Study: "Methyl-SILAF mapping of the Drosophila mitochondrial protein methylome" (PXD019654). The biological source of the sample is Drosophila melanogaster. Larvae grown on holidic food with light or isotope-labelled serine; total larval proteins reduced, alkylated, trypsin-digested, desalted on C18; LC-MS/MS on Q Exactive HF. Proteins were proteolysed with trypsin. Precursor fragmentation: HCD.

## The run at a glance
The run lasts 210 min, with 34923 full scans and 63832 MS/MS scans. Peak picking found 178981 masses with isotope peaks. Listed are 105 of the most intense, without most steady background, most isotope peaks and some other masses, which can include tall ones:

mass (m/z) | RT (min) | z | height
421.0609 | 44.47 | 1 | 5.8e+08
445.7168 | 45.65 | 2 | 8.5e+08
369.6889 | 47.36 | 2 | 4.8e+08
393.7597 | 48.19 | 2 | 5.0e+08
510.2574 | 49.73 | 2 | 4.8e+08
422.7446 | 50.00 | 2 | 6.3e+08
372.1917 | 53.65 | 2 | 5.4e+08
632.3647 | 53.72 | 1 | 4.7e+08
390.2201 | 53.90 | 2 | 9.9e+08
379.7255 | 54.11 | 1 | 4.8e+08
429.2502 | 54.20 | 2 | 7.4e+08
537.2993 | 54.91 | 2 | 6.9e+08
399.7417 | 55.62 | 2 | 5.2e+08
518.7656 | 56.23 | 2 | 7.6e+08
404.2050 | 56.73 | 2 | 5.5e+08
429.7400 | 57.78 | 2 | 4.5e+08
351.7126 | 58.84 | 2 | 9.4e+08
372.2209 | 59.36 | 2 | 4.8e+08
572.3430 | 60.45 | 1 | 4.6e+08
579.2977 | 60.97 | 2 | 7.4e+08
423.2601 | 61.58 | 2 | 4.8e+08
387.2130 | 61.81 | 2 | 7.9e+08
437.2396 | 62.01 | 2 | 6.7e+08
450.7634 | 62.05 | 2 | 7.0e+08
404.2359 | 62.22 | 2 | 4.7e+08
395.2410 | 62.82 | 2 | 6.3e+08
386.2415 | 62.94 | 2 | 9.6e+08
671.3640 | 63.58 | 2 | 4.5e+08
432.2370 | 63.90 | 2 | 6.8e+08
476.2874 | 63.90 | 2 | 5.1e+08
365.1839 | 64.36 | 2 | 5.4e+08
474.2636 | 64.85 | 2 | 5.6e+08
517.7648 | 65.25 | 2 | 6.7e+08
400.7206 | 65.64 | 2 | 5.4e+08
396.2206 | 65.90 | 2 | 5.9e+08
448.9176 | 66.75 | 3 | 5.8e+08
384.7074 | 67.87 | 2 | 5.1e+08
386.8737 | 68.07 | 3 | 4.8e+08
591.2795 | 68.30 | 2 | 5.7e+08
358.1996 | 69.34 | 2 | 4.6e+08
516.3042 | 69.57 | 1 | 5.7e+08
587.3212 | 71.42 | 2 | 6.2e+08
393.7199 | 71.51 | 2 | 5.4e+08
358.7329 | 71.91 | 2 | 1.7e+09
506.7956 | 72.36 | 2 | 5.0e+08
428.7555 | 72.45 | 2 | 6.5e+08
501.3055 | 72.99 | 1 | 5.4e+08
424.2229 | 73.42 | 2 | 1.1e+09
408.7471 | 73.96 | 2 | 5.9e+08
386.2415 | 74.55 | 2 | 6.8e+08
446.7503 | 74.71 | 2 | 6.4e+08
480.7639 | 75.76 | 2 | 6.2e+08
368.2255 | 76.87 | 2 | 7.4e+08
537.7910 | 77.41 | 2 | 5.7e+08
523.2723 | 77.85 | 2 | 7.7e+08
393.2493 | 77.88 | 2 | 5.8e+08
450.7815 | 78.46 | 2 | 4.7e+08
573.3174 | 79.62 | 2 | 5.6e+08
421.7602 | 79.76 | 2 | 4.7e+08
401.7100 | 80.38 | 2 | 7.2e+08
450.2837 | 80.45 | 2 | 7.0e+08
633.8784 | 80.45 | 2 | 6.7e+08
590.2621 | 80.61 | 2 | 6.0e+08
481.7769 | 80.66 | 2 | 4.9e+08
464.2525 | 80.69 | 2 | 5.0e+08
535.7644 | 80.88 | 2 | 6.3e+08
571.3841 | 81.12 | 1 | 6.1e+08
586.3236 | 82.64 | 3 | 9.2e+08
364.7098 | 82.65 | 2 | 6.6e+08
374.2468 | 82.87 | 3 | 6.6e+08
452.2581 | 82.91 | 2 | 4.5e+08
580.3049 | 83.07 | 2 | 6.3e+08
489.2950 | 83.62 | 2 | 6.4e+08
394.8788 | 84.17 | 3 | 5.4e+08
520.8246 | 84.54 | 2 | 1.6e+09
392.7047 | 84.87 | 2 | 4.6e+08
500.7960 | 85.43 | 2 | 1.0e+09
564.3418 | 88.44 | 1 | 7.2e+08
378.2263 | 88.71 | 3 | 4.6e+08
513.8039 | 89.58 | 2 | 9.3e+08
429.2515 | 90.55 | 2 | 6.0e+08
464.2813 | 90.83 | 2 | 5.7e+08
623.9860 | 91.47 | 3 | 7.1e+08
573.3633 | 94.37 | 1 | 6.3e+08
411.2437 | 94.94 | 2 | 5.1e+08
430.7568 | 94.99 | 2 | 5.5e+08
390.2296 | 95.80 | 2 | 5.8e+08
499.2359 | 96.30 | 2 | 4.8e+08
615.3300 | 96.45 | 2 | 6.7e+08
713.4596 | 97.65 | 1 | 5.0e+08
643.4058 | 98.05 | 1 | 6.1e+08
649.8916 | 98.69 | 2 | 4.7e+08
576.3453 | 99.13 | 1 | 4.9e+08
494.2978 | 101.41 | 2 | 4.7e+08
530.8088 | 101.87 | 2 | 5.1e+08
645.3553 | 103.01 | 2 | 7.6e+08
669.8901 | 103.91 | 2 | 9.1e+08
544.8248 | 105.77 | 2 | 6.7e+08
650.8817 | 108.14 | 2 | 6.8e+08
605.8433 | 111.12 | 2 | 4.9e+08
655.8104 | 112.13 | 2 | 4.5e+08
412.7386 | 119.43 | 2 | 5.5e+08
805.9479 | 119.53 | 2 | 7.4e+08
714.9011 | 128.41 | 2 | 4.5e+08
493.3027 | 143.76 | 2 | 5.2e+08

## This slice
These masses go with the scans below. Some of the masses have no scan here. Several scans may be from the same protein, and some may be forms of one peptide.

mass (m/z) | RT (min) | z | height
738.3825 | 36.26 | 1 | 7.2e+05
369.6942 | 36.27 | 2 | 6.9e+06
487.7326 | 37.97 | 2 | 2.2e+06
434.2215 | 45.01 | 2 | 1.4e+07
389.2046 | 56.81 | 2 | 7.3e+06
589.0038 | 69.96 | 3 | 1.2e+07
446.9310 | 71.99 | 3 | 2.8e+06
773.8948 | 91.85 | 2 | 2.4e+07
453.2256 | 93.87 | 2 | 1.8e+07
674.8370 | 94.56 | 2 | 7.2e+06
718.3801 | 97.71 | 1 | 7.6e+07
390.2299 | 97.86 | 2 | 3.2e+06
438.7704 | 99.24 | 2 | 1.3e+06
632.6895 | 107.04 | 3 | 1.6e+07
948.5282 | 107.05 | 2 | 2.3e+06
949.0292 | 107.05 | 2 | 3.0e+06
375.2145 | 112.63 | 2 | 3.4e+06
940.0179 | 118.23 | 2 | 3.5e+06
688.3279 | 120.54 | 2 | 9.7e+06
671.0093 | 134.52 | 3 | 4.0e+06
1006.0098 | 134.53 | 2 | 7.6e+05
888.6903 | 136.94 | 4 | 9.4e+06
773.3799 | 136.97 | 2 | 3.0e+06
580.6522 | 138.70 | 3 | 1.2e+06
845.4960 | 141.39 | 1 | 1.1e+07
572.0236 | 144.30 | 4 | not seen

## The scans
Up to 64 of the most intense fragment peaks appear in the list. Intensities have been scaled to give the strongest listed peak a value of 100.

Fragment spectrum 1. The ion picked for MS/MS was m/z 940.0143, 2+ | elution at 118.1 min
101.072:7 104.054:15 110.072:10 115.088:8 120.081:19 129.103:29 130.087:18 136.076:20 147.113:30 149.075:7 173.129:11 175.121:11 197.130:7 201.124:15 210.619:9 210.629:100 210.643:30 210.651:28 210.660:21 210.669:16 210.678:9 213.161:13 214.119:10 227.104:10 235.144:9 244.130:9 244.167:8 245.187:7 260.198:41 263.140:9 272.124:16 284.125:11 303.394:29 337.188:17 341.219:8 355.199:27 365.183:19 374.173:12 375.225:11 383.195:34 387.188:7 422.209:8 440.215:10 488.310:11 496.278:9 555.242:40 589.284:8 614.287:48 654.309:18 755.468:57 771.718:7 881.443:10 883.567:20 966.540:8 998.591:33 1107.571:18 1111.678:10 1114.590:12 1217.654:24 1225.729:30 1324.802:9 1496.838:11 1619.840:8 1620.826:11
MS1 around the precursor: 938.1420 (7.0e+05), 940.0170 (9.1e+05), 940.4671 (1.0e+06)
Assignment: (pyro)-QATVGDVNIDKPGILDLK (very high)
Peak assignments: 101.072 imm. Q, 129.103 y1-H2O, 130.087 y1-NH3, 147.113 y1, 260.198 y2, 272.124 int. VGD, 284.125 b3, 355.199 a4, 365.183 b4-H2O, 375.225 y3, 383.195 b4, 422.209 b5-H2O, 440.215 b5, 488.310 y4, 496.278 int. PGILD, 555.242 b6, 654.309 b7, 755.468 y7, 881.443 b9, 883.567 y8, 998.591 y9, 1111.678 y10, 1225.729 y11, 1324.802 y12, 1496.838 y14, 1619.840 b16

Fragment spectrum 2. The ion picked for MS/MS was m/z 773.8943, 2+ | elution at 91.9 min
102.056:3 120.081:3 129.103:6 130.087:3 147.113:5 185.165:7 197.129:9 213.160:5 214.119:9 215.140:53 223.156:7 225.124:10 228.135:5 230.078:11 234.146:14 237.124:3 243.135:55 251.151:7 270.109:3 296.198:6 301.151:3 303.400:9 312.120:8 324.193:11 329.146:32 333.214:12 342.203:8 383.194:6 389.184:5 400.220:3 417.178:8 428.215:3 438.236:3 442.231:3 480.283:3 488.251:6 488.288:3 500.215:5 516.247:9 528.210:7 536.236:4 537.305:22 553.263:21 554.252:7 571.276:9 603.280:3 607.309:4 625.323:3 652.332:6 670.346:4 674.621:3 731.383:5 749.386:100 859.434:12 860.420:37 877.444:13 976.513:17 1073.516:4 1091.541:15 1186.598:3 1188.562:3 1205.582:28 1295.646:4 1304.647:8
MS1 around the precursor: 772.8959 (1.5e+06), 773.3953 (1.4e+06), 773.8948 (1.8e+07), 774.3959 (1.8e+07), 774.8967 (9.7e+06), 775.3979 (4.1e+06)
Assignment: ELVNDVQPDGFVSK (very high)
Peak assignments: 102.056 a1, 120.081 imm. F, 129.103 y1-H2O, 130.087 y1-NH3, 147.113 y1, 185.165 int. LV-CO, 213.160 int. LV, 214.119 int. VN, 215.140 a2, 225.124 b2-H2O, 228.135 int. VQ, 230.078 int. ND, 234.146 y2, 243.135 b2, 270.109 int. PDG, 324.193 b3-H2O, 329.146 int. VND, 333.214 y3, 342.203 b3, 417.178 int. PDGF, 428.215 int. VNDV, 438.236 b4-H2O, 442.231 int. LVND, 480.283 y4, 516.247 int. PDGFV, 537.305 y5, 553.263 b5-H2O, 554.252 b5-NH3, 571.276 b5, 603.280 int. PDGFVS, 652.332 y6, 670.346 b6, 749.386 y7, 859.434 y8-H2O, 860.420 y8-NH3, 877.444 y8, 976.513 y9, 1091.541 y10, 1188.562 y11-NH3, 1205.582 y11, 1304.647 y12

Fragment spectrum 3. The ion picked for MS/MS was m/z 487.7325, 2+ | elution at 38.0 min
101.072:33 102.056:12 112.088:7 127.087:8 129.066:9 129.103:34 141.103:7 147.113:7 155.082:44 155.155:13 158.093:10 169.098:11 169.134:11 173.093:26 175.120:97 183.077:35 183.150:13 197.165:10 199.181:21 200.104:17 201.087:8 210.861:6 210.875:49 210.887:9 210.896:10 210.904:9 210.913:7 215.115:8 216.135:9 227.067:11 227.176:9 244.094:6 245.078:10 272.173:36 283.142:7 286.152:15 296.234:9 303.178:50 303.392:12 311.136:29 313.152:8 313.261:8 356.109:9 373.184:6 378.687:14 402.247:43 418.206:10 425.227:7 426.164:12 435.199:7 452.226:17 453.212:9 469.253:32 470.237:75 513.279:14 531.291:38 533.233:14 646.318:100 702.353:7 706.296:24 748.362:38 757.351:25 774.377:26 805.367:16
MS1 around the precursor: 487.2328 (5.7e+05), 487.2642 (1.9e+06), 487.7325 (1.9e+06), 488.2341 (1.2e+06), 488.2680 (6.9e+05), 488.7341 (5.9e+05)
Assignment: EAQDEVQR (very high)
Peak assignments: 101.072 imm. Q, 102.056 a1, 112.088 imm. R-NH3, 158.093 y1-NH3, 173.093 a2, 175.120 y1, 183.077 b2-H2O, 200.104 int. AQ, 201.087 b2, 227.067 int. DE-H2O, 244.094 int. QD, 245.078 int. DE, 286.152 y2-NH3, 303.178 y2, 311.136 b3-H2O, 378.687 y6-H2O^2, 402.247 y3, 426.164 b4-H2O, 513.279 y4-H2O, 531.291 y4, 646.318 y5, 757.351 y6-NH3, 774.377 y6

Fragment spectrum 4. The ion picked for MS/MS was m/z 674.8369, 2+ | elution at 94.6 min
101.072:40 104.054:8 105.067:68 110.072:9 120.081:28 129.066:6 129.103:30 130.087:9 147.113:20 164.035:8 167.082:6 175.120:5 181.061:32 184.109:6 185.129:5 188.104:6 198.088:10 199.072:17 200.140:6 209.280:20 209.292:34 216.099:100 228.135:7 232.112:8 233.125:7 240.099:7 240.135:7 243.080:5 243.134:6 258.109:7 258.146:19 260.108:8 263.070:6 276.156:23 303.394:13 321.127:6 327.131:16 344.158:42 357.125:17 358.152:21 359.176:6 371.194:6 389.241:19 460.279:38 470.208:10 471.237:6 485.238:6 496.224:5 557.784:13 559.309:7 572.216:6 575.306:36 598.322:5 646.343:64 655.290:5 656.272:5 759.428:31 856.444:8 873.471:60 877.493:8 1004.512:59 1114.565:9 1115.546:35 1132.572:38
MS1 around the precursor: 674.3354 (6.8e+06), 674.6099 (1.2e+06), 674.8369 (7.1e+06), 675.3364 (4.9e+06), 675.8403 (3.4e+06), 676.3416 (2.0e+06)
Assignment: SQQMNLADALEK isolated at M+1 (very high)
Peak assignments: 101.072 imm. Q, 104.054 imm. M, 129.103 y1-H2O, 130.087 y1-NH3, 147.113 y1, 185.129 int. LA, 188.104 a2, 198.088 b2-H2O, 199.072 b2-NH3, 200.140 int. NL-CO, 216.099 b2, 228.135 int. NL, 232.112 int. QM-CO, 243.134 int. LE, 258.109 int. ADA, 258.146 y2-H2O, 260.108 int. QM, 276.156 y2, 327.131 b3-NH3, 344.158 b3, 359.176 int. MNL, 371.194 int. LADA, 389.241 y3, 460.279 y4, 557.784 y10-H2O^2, 572.216 b5-NH3, 575.306 y5, 646.343 y6, 759.428 y7, 856.444 y8-NH3, 873.471 y8, 1004.512 y9, 1114.565 y10-H2O, 1115.546 y10-NH3, 1132.572 y10

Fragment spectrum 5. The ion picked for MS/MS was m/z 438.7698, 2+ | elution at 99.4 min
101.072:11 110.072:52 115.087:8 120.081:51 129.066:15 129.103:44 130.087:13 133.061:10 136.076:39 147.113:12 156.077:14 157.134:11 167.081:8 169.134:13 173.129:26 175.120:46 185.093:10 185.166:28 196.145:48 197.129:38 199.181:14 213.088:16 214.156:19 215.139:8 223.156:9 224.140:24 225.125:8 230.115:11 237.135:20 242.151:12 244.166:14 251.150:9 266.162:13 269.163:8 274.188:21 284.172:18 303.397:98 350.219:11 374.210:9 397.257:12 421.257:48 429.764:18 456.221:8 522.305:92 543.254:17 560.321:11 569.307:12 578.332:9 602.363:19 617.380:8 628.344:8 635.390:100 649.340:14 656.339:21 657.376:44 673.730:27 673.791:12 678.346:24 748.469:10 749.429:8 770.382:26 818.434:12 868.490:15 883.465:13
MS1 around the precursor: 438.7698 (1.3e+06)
Assignment: QLLTFVR (very high)
Peak assignments: 101.072 a1, 120.081 imm. F, 175.120 y1, 214.156 a2, 224.140 b2-H2O, 225.125 b2-NH3, 242.151 b2, 274.188 y2, 421.257 y3, 429.764 prec-H2O^2, 522.305 y4, 617.380 y5-H2O, 635.390 y5, 748.469 y6

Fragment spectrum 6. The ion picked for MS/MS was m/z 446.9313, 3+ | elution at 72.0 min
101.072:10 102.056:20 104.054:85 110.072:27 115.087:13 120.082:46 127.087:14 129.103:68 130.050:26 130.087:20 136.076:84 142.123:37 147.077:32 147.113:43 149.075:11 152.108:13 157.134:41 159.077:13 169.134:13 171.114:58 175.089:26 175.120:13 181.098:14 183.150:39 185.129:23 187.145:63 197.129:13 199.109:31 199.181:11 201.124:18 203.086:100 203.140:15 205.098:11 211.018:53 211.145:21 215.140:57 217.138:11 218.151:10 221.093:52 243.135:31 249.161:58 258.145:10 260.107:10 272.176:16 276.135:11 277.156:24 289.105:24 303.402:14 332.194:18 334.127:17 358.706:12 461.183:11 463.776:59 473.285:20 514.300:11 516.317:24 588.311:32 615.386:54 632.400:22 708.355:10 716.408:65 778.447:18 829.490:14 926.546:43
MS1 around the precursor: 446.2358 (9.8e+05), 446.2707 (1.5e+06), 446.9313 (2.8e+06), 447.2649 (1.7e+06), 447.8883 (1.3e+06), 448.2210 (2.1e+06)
Assignment: LTPTPIKDIQGR (very high)
Peak assignments: 101.072 imm. Q, 175.120 y1, 187.145 a2, 197.129 b2-H2O, 215.140 b2, 358.706 y6^2, 463.776 y8^2, 473.285 y4, 514.300 y9^2, 588.311 y5, 716.408 y6, 829.490 y7, 926.546 y8

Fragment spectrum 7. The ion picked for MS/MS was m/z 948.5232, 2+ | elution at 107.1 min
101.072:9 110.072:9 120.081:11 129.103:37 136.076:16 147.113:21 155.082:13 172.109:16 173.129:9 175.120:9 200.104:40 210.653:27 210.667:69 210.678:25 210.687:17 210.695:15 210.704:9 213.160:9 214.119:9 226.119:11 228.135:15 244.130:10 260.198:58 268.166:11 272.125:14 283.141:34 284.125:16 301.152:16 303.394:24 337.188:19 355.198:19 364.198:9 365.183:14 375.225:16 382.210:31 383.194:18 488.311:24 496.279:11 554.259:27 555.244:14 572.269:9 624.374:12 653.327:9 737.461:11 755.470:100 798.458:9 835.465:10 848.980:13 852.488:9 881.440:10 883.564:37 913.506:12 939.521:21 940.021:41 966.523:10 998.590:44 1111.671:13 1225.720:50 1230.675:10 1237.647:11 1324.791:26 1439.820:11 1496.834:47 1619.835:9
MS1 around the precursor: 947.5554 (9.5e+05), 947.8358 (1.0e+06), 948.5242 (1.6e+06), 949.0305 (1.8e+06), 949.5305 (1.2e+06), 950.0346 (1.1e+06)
Compared with scan 1, this peptide measures about 17.02 Da heavier. The peaks in common include that scan's y4, y7, y8, y9, y10, y11, y12 and y14. Shifted by that mass: scan 1's b6 to 572.269.
Assignment: QATVGDVNIDKPGILDLK (high)
Peak assignments: 101.072 a1, 129.103 y1-H2O, 147.113 y1, 155.082 int. PG, 172.109 a2, 200.104 b2, 214.119 int. VN, 228.135 int. NI, 244.130 int. DK, 260.198 y2, 268.166 int. PGI, 272.125 int. VGD, 283.141 b3-H2O, 284.125 b3-NH3, 301.152 b3, 375.225 y3, 382.210 b4-H2O, 383.194 b4-NH3, 488.311 y4, 496.279 int. PGILD, 554.259 b6-H2O, 555.244 b6-NH3, 572.269 b6, 653.327 b7-H2O, 737.461 y7-H2O, 755.470 y7, 798.458 y15^2, 848.980 y16^2, 881.440 b9-NH3, 883.564 y8, 939.521 prec-H2O^2, 940.021 prec-NH3^2, 998.590 y9, 1111.671 y10, 1225.720 y11, 1324.791 y12, 1439.820 y13, 1496.834 y14, 1619.835 b16-NH3

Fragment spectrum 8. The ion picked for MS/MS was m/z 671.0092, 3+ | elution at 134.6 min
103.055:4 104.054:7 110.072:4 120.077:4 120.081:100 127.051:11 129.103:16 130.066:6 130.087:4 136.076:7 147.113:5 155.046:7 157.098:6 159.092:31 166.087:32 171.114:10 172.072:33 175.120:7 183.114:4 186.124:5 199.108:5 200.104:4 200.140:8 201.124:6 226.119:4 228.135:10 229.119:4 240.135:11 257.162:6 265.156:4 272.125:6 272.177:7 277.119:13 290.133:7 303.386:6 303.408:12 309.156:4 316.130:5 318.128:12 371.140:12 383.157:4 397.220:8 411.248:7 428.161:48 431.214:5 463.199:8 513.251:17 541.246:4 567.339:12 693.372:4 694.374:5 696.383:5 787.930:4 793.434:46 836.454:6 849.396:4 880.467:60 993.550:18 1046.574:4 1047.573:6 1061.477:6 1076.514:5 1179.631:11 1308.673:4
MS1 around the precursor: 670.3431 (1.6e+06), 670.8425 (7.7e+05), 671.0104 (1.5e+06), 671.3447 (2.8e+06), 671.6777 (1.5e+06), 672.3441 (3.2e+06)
Assignment: GNIDGVFEWISPEGVHVR (very high)
Peak assignments: 110.072 imm. H, 120.081 imm. F, 129.103 int. GV-CO, 155.046 b2-NH3, 157.098 int. GV, 159.092 imm. W, 172.072 b2, 175.120 y1, 183.114 int. IS-H2O, 200.140 int. NI-CO, 201.124 int. IS, 228.135 int. NI, 229.119 int. ID, 257.162 a3, 272.125 int. DGV, 277.119 int. FE, 316.130 int. EW, 383.157 b4-NH3, 397.220 y7^2, 411.248 y3, 463.199 int. FEW, 567.339 y5, 696.383 y6, 793.434 y7, 880.467 y8, 993.550 y9, 1179.631 y10, 1308.673 y11

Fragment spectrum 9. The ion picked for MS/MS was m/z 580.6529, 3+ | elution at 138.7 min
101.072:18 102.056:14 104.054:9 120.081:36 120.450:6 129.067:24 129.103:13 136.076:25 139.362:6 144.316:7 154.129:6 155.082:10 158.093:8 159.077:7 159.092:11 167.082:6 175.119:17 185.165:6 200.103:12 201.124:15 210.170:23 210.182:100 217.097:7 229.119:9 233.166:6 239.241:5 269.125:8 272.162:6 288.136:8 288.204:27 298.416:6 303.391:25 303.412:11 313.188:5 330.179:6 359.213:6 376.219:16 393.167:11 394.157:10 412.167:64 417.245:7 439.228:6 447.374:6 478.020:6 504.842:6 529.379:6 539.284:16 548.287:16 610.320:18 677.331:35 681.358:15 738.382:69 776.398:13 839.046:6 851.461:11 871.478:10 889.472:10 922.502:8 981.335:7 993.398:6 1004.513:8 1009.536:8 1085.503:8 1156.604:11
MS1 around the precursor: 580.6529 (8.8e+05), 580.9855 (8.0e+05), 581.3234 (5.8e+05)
Assignment: GAASAIIFSALGAAYGTAK (very high)
Peak assignments: 101.072 a2, 120.081 imm. F, 129.067 b2, 129.103 y1-H2O, 136.076 imm. Y, 200.103 b3, 201.124 y2-NH3, 269.125 b4-H2O, 272.162 int. SAI, 313.188 int. ALGA, 376.219 y4, 539.284 y5, 610.320 y6, 681.358 y7, 738.382 y8, 851.461 y9, 889.472 b10, 922.502 y10, 1009.536 y11, 1156.604 y12

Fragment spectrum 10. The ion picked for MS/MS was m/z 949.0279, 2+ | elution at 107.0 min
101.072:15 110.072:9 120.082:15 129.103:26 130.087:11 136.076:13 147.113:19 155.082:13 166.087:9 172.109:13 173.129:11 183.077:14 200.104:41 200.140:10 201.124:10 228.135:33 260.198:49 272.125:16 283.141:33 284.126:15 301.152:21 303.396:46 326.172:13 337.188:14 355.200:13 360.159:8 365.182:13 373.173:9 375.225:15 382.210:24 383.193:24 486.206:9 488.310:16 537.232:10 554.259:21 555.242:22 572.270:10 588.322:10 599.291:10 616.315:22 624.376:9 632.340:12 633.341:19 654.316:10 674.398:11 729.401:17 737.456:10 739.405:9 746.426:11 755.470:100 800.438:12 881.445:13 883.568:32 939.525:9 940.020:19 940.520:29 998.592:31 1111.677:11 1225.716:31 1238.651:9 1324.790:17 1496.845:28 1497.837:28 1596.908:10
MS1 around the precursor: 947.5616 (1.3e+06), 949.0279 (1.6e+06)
Assignment: QATVGDVNIDKPGILDLK isolated at M+1 (very high)
Peak assignments: 101.072 a1, 129.103 y1-H2O, 130.087 y1-NH3, 147.113 y1, 155.082 int. PG, 172.109 a2, 173.129 int. TV-CO, 183.077 b2-NH3, 200.104 b2, 200.140 int. NI-CO, 201.124 int. TV, 228.135 int. NI, 260.198 y2, 272.125 int. VGD, 283.141 b3-H2O, 284.126 b3-NH3, 301.152 b3, 373.173 int. TVGD, 375.225 y3, 382.210 b4-H2O, 383.193 b4-NH3, 488.310 y4, 554.259 b6-H2O, 555.242 b6-NH3, 572.270 b6, 654.316 b7-NH3, 737.456 y7-H2O, 755.470 y7, 881.445 b9-NH3, 883.568 y8, 939.525 prec-H2O^2, 940.020 prec-NH3^2, 940.520 prec-NH3^2 iso1, 998.592 y9, 1111.677 y10, 1225.716 y11, 1238.651 b12, 1324.790 y12, 1496.845 y14, 1497.837 y14 iso1

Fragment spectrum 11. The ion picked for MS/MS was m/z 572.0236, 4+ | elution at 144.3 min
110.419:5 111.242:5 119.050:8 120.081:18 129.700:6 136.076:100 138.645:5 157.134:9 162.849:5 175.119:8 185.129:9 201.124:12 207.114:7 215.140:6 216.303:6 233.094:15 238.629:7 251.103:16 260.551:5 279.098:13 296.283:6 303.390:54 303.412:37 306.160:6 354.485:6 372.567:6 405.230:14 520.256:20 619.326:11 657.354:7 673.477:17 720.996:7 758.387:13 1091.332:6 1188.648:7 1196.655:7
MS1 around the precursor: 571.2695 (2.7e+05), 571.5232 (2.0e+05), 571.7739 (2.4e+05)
Assignment: not identified

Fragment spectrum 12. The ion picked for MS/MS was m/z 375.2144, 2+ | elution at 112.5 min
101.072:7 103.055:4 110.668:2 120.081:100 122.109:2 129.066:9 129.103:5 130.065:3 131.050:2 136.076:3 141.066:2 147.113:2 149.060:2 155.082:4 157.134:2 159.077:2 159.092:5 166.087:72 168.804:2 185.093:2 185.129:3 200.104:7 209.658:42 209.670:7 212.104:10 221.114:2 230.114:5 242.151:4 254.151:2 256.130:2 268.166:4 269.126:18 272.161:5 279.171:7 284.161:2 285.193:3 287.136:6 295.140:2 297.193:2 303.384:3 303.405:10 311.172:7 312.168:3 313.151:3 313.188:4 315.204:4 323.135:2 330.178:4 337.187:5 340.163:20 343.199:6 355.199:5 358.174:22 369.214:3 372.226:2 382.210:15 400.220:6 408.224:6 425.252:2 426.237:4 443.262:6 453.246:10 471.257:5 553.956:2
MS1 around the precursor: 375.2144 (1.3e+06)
Relative to scan 9, the neutral mass is about 990.52 Da lighter. Recurring here: that scan's b2 and b3. Moved by the same mass: that scan's y12 to 166.087 (y1 here).
Assignment: GAASAIIF (very high)
Peak assignments: 101.072 a2, 120.081 imm. F, 129.066 b2, 141.066 int. AS-H2O, 157.134 int. AI-CO, 159.077 int. AS, 166.087 y1, 185.129 int. AI, 200.104 b3, 212.104 int. AAS-H2O, 230.114 int. AAS, 254.151 int. SAI-H2O, 269.126 b4-H2O, 272.161 int. SAI, 279.171 y2, 287.136 b4, 330.178 a5, 340.163 b5-H2O, 343.199 int. ASAI, 358.174 b5, 443.262 a6, 453.246 b6-H2O, 471.257 b6

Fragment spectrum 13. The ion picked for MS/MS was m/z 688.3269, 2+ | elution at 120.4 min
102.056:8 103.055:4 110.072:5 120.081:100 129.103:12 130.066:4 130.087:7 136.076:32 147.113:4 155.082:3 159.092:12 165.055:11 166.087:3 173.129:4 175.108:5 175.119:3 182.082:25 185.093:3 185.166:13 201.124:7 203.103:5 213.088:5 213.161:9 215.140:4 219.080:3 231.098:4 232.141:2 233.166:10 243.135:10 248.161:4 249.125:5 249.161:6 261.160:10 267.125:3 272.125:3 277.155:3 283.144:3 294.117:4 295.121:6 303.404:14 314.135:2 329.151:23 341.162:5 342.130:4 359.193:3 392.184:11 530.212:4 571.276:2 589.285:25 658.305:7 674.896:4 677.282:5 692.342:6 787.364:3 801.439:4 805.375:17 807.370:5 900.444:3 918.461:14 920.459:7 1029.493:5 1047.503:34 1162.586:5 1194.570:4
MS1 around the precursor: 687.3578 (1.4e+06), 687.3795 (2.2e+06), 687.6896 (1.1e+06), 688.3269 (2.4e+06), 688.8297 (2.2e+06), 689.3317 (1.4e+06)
Assignment: KPTDSEFLEFY (very high)
Peak assignments: 102.056 imm. E, 120.081 imm. F, 136.076 imm. Y, 182.082 y1, 215.140 int. LE-CO, 233.166 int. FL-CO, 243.135 int. LE, 261.160 int. FL, 314.135 int. PTD, 329.151 y2, 530.212 int. PTDSE, 571.276 y4, 658.305 b6, 677.282 int. PTDSEF, 787.364 b7-H2O, 805.375 b7, 900.444 b8-H2O, 918.461 b8, 1029.493 b9-H2O, 1047.503 b9, 1194.570 b10

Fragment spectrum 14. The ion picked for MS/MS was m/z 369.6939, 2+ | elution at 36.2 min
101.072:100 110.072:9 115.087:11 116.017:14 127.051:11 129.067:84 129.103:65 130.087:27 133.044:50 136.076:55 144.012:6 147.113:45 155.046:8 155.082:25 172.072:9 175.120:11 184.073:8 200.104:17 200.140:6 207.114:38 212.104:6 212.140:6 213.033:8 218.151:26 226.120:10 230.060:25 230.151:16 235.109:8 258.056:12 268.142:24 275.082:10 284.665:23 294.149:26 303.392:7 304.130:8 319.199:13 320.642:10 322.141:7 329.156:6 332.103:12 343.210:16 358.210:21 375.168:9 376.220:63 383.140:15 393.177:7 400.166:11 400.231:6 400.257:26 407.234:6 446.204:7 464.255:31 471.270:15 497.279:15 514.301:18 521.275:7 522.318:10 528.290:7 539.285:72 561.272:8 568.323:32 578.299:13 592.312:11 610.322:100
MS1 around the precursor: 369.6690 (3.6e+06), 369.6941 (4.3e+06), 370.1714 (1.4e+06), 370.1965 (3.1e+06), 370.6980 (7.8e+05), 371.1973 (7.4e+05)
Compared with scan 9, the neutral mass is about 1001.56 Da lighter. Recurring here: scan 9's b2, b3, y4, y5 and y6.
Assignment: GAAYGTAK (very high)
Peak assignments: 101.072 a2, 129.067 b2, 129.103 y1-H2O, 130.087 y1-NH3, 136.076 imm. Y, 147.113 y1, 200.104 b3, 200.140 y2-H2O, 207.114 int. AY-CO, 218.151 y2, 235.109 int. AY, 304.130 int. YGT-H2O, 319.199 y3, 322.141 int. YGT, 358.210 y4-H2O, 376.220 y4, 393.177 int. AYGT, 521.275 y5-H2O, 539.285 y5, 592.312 y6-H2O, 610.322 y6

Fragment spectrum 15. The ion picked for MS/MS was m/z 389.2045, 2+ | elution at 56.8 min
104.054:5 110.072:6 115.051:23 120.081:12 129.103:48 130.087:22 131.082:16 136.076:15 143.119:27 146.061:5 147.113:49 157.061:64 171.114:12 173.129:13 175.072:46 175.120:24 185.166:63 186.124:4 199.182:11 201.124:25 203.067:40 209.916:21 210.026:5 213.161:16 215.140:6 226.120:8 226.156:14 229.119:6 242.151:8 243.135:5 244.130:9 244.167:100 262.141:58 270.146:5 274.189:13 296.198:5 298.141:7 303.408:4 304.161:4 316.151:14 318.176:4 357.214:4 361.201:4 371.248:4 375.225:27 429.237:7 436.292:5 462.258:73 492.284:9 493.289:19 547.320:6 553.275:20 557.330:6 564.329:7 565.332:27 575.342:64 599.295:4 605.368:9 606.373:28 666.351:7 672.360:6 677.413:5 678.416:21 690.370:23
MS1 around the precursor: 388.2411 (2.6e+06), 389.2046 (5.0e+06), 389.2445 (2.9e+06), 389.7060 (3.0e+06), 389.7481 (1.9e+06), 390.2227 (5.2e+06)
Assignment: SDLSLDK (very high)
Peak assignments: 129.103 y1-H2O, 130.087 y1-NH3, 147.113 y1, 175.072 a2, 203.067 b2, 244.130 y2-H2O, 262.141 y2, 298.141 b3-H2O, 316.151 b3, 357.214 y3-H2O, 375.225 y3, 429.237 int. DLSL, 462.258 y4, 557.330 y5-H2O, 575.342 y5, 672.360 y6-H2O, 690.370 y6

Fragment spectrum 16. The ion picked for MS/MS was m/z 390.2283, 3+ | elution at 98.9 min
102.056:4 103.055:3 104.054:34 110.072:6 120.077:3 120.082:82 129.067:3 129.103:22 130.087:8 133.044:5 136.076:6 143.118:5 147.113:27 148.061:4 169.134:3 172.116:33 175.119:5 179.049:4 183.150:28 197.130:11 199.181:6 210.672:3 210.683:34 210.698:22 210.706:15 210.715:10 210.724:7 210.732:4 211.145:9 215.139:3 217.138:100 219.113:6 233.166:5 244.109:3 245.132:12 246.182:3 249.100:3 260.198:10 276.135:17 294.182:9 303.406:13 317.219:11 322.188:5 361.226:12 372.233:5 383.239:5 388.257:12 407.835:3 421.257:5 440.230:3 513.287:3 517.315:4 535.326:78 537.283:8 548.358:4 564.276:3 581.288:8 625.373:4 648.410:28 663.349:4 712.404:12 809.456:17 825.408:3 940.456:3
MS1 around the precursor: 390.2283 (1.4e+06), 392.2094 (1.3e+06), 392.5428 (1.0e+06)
Assignment: FPLPSLEHVK isolated at M+2 (high)
Peak assignments: 102.056 imm. E, 110.072 imm. H, 120.082 imm. F, 129.103 y1-H2O, 130.087 y1-NH3, 147.113 y1, 217.138 a2, 245.132 b2, 246.182 y2, 383.239 y3, 625.373 y5, 663.349 int. PSLEHV, 712.404 y6, 809.456 y7

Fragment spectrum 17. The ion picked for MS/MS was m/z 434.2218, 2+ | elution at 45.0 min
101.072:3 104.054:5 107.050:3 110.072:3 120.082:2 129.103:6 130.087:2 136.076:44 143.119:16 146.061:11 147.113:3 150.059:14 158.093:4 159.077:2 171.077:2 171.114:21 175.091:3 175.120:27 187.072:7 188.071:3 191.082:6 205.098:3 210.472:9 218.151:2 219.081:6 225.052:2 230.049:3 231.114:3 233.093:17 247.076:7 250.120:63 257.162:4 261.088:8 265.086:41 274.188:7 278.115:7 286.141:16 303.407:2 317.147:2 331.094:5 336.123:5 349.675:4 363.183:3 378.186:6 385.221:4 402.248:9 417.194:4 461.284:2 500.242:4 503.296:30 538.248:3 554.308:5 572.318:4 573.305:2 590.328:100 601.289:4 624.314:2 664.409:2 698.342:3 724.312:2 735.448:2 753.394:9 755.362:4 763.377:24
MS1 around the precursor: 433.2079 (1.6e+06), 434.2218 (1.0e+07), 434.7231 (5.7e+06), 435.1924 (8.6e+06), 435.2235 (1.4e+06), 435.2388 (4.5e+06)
Assignment: no confident match

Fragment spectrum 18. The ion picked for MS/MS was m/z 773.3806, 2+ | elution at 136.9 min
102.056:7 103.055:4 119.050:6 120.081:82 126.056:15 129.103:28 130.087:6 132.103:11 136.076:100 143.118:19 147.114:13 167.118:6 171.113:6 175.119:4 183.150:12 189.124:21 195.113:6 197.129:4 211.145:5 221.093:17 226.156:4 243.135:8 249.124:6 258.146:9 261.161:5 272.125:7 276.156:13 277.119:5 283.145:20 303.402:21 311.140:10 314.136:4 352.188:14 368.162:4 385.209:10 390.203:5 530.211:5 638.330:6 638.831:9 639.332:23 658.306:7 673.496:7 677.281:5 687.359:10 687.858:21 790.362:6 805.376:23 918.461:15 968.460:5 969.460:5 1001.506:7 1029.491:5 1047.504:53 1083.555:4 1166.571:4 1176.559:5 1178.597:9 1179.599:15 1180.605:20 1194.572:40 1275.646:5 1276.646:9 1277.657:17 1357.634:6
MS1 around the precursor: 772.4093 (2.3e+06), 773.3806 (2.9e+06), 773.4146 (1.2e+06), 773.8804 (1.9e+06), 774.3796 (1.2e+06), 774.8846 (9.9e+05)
Against scan 13, the neutral mass is about 170.11 Da heavier. Shared peaks include that scan's b6, b7, b8, b9 and b10. Shifted by that mass: that scan's y1 to 352.188 (y3 here).
Assignment: KPTDSEFLEFYGL (very high)
Peak assignments: 102.056 imm. E, 120.081 imm. F, 132.103 y1, 136.076 imm. Y, 171.113 y2-H2O, 189.124 y2, 221.093 int. YG, 226.156 b2, 243.135 int. LE, 249.124 int. EF-CO, 261.161 int. FL, 277.119 int. EF, 283.145 int. FY-CO, 311.140 int. FY, 314.136 int. PTD, 352.188 y3, 368.162 int. FYG, 390.203 int. EFL, 530.211 int. PTDSE, 658.306 b6, 677.281 int. PTDSEF, 805.376 b7, 918.461 b8, 1029.491 b9-H2O, 1047.504 b9, 1166.571 a10, 1176.559 b10-H2O, 1194.572 b10, 1357.634 b11

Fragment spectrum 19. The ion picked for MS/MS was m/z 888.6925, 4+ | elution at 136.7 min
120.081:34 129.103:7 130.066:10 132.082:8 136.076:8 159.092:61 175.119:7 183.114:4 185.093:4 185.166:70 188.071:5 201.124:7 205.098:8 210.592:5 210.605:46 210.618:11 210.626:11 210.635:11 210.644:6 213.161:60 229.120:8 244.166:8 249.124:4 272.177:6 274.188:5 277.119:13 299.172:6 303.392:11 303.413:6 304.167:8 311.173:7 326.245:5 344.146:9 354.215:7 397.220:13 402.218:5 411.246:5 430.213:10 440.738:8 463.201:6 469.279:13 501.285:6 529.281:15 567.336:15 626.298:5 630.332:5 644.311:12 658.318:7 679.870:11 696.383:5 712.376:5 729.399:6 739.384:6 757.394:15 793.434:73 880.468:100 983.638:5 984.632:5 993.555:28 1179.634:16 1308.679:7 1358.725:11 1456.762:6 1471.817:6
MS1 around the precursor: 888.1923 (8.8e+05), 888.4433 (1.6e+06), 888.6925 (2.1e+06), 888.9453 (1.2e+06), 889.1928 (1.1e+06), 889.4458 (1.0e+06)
Assignment: LVLDDGSASSATGDIHGNIDGVFEWISPEGVHVR isolated at M+2 (high)
Peak assignments: 120.081 imm. F, 159.092 imm. W, 175.119 y1, 183.114 int. IS-H2O, 185.093 int. SP, 185.166 a2, 201.124 int. IS, 213.161 b2, 229.120 int. LD, 249.124 int. FE-CO, 274.188 y2, 277.119 int. FE, 304.167 int. GVF, 326.245 b3, 344.146 int. LDD, 397.220 y7^2, 411.246 y3, 440.738 y8^2, 463.201 int. FEW, 567.336 y5, 696.383 y6, 793.434 y7, 880.468 y8, 993.555 y9, 1179.634 y10, 1308.679 y11

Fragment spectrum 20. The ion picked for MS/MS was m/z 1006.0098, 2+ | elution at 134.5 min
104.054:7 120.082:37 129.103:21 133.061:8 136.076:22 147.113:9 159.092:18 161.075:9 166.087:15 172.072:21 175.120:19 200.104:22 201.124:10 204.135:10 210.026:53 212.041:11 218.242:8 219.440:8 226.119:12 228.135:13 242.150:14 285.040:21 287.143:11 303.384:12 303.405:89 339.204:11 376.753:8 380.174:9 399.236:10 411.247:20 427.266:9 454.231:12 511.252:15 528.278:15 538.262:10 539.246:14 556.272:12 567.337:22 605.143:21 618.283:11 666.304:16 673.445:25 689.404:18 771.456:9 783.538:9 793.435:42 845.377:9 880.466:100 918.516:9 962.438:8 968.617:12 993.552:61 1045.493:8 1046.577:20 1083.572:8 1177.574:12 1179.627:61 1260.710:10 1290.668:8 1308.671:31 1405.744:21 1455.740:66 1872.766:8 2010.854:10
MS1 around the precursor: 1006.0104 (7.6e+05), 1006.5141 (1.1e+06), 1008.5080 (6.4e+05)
Same neutral mass as scan 8, in a different charge state and at about the same time. Shared peaks include that scan's y1, y3, y5, y7, y8, y9, y10 and y11.
Assignment: GNIDGVFEWISPEGVHVR (very high)
Peak assignments: 120.082 imm. F, 159.092 imm. W, 172.072 b2, 175.120 y1, 201.124 int. IS, 228.135 int. NI, 411.247 y3, 528.278 a6, 538.262 b6-H2O, 539.246 b6-NH3, 556.272 b6, 567.337 y5, 793.435 y7, 880.466 y8, 993.552 y9, 1179.627 y10, 1290.668 y11-H2O, 1308.671 y11, 1455.740 y12

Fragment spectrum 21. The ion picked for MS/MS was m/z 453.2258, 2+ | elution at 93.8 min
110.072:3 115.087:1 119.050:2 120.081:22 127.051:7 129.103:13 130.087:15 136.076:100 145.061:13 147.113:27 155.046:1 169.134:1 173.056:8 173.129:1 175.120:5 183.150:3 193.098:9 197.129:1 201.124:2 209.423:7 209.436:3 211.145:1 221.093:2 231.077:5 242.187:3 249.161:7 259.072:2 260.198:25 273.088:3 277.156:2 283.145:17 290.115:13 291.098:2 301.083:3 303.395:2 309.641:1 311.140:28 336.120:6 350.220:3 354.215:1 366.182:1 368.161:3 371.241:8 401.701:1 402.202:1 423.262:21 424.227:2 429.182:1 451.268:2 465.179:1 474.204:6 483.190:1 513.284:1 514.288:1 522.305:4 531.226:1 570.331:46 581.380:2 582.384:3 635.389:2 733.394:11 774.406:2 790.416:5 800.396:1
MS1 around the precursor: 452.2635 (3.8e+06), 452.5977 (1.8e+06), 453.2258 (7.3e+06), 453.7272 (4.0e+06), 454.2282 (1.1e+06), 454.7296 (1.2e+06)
Assignment: DGYFYIK (very high)
Peak assignments: 120.081 imm. F, 129.103 y1-H2O, 130.087 y1-NH3, 136.076 imm. Y, 145.061 a2, 147.113 y1, 155.046 b2-H2O, 173.056 b2, 193.098 int. GY-CO, 221.093 int. GY, 242.187 y2-H2O, 260.198 y2, 277.156 y4-NH3^2, 283.145 int. YF-CO, 311.140 int. YF, 336.120 b3, 368.161 int. GYF, 423.262 y3, 424.227 int. FYI, 465.179 b4-H2O, 474.204 int. YFY, 483.190 b4, 531.226 int. GYFY, 570.331 y4, 733.394 y5, 790.416 y6

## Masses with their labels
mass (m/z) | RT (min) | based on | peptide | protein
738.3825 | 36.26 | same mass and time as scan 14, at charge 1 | GAAYGTAK | Vha16-1
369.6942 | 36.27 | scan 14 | GAAYGTAK | Vha16-1
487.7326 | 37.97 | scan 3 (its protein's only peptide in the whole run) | EAQDEVQR | Calr (rests on one peptide)
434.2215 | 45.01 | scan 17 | unlabelled | -
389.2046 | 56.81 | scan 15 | SDLSLDK | Large ribosomal subunit protein mL62 (C0MKK6)
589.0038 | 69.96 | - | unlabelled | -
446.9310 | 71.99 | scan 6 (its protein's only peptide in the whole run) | LTPTPIKDIQGR | Jon99Cii (rests on one peptide)
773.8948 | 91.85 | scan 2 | ELVNDVQPDGFVSK | Lcp3
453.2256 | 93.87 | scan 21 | DGYFYIK | Large ribosomal subunit protein mL62 (C0MKK6)
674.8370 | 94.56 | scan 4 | SQQMNLADALEK isolated at M+1 | Large ribosomal subunit protein mL62 (C0MKK6)
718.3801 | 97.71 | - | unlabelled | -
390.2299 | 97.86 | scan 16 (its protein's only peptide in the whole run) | FPLPSLEHVK isolated at M+2 | mat1 (rests on one peptide)
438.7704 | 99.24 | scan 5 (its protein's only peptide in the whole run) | QLLTFVR | RE45108p (Q9VRJ7) (rests on one peptide)
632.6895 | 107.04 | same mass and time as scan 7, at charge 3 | QATVGDVNIDKPGILDLK | Acbp4
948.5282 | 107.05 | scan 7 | QATVGDVNIDKPGILDLK | Acbp4
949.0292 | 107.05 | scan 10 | QATVGDVNIDKPGILDLK isolated at M+1 | Acbp4
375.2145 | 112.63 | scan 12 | GAASAIIF | Vha16-1
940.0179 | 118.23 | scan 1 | (pyro)-QATVGDVNIDKPGILDLK | Acbp4
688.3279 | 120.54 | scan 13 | KPTDSEFLEFY | Acbp4
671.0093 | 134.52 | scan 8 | GNIDGVFEWISPEGVHVR | Lcp3
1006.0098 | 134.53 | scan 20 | GNIDGVFEWISPEGVHVR | Lcp3
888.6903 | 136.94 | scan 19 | LVLDDGSASSATGDIHGNIDGVFEWISPEGVHVR isolated at M+2 | Lcp3
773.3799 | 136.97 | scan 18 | KPTDSEFLEFYGL | Acbp4
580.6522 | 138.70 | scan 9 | GAASAIIFSALGAAYGTAK | Vha16-1
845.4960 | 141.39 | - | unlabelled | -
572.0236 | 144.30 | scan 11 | unlabelled | -

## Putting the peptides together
- Scans 1, 7, 10, 13 and 18: 3 peptides of Acyl-CoA binding protein 4 (Acbp4, Q9VS20). These scans cover residues 17-29 and 32-49 of its 84 residues.
- Scans 2, 8, 19 and 20: 3 peptides of Larval cuticle protein 3 (Lcp3, P07188). These scans cover residues 24-71 of its 112 residues.
- Scans 4, 15 and 21: 3 peptides of Large ribosomal subunit protein mL62 (CG6094, C0MKK6). These scans cover residues 33-39, 123-129 and 135-146 of its 203 residues.
- Scans 9, 12 and 14: 3 peptides of V-type proton ATPase 16 kDa proteolipid subunit c (Vha16-1, P23380). These scans cover residues 20-38 of its 159 residues.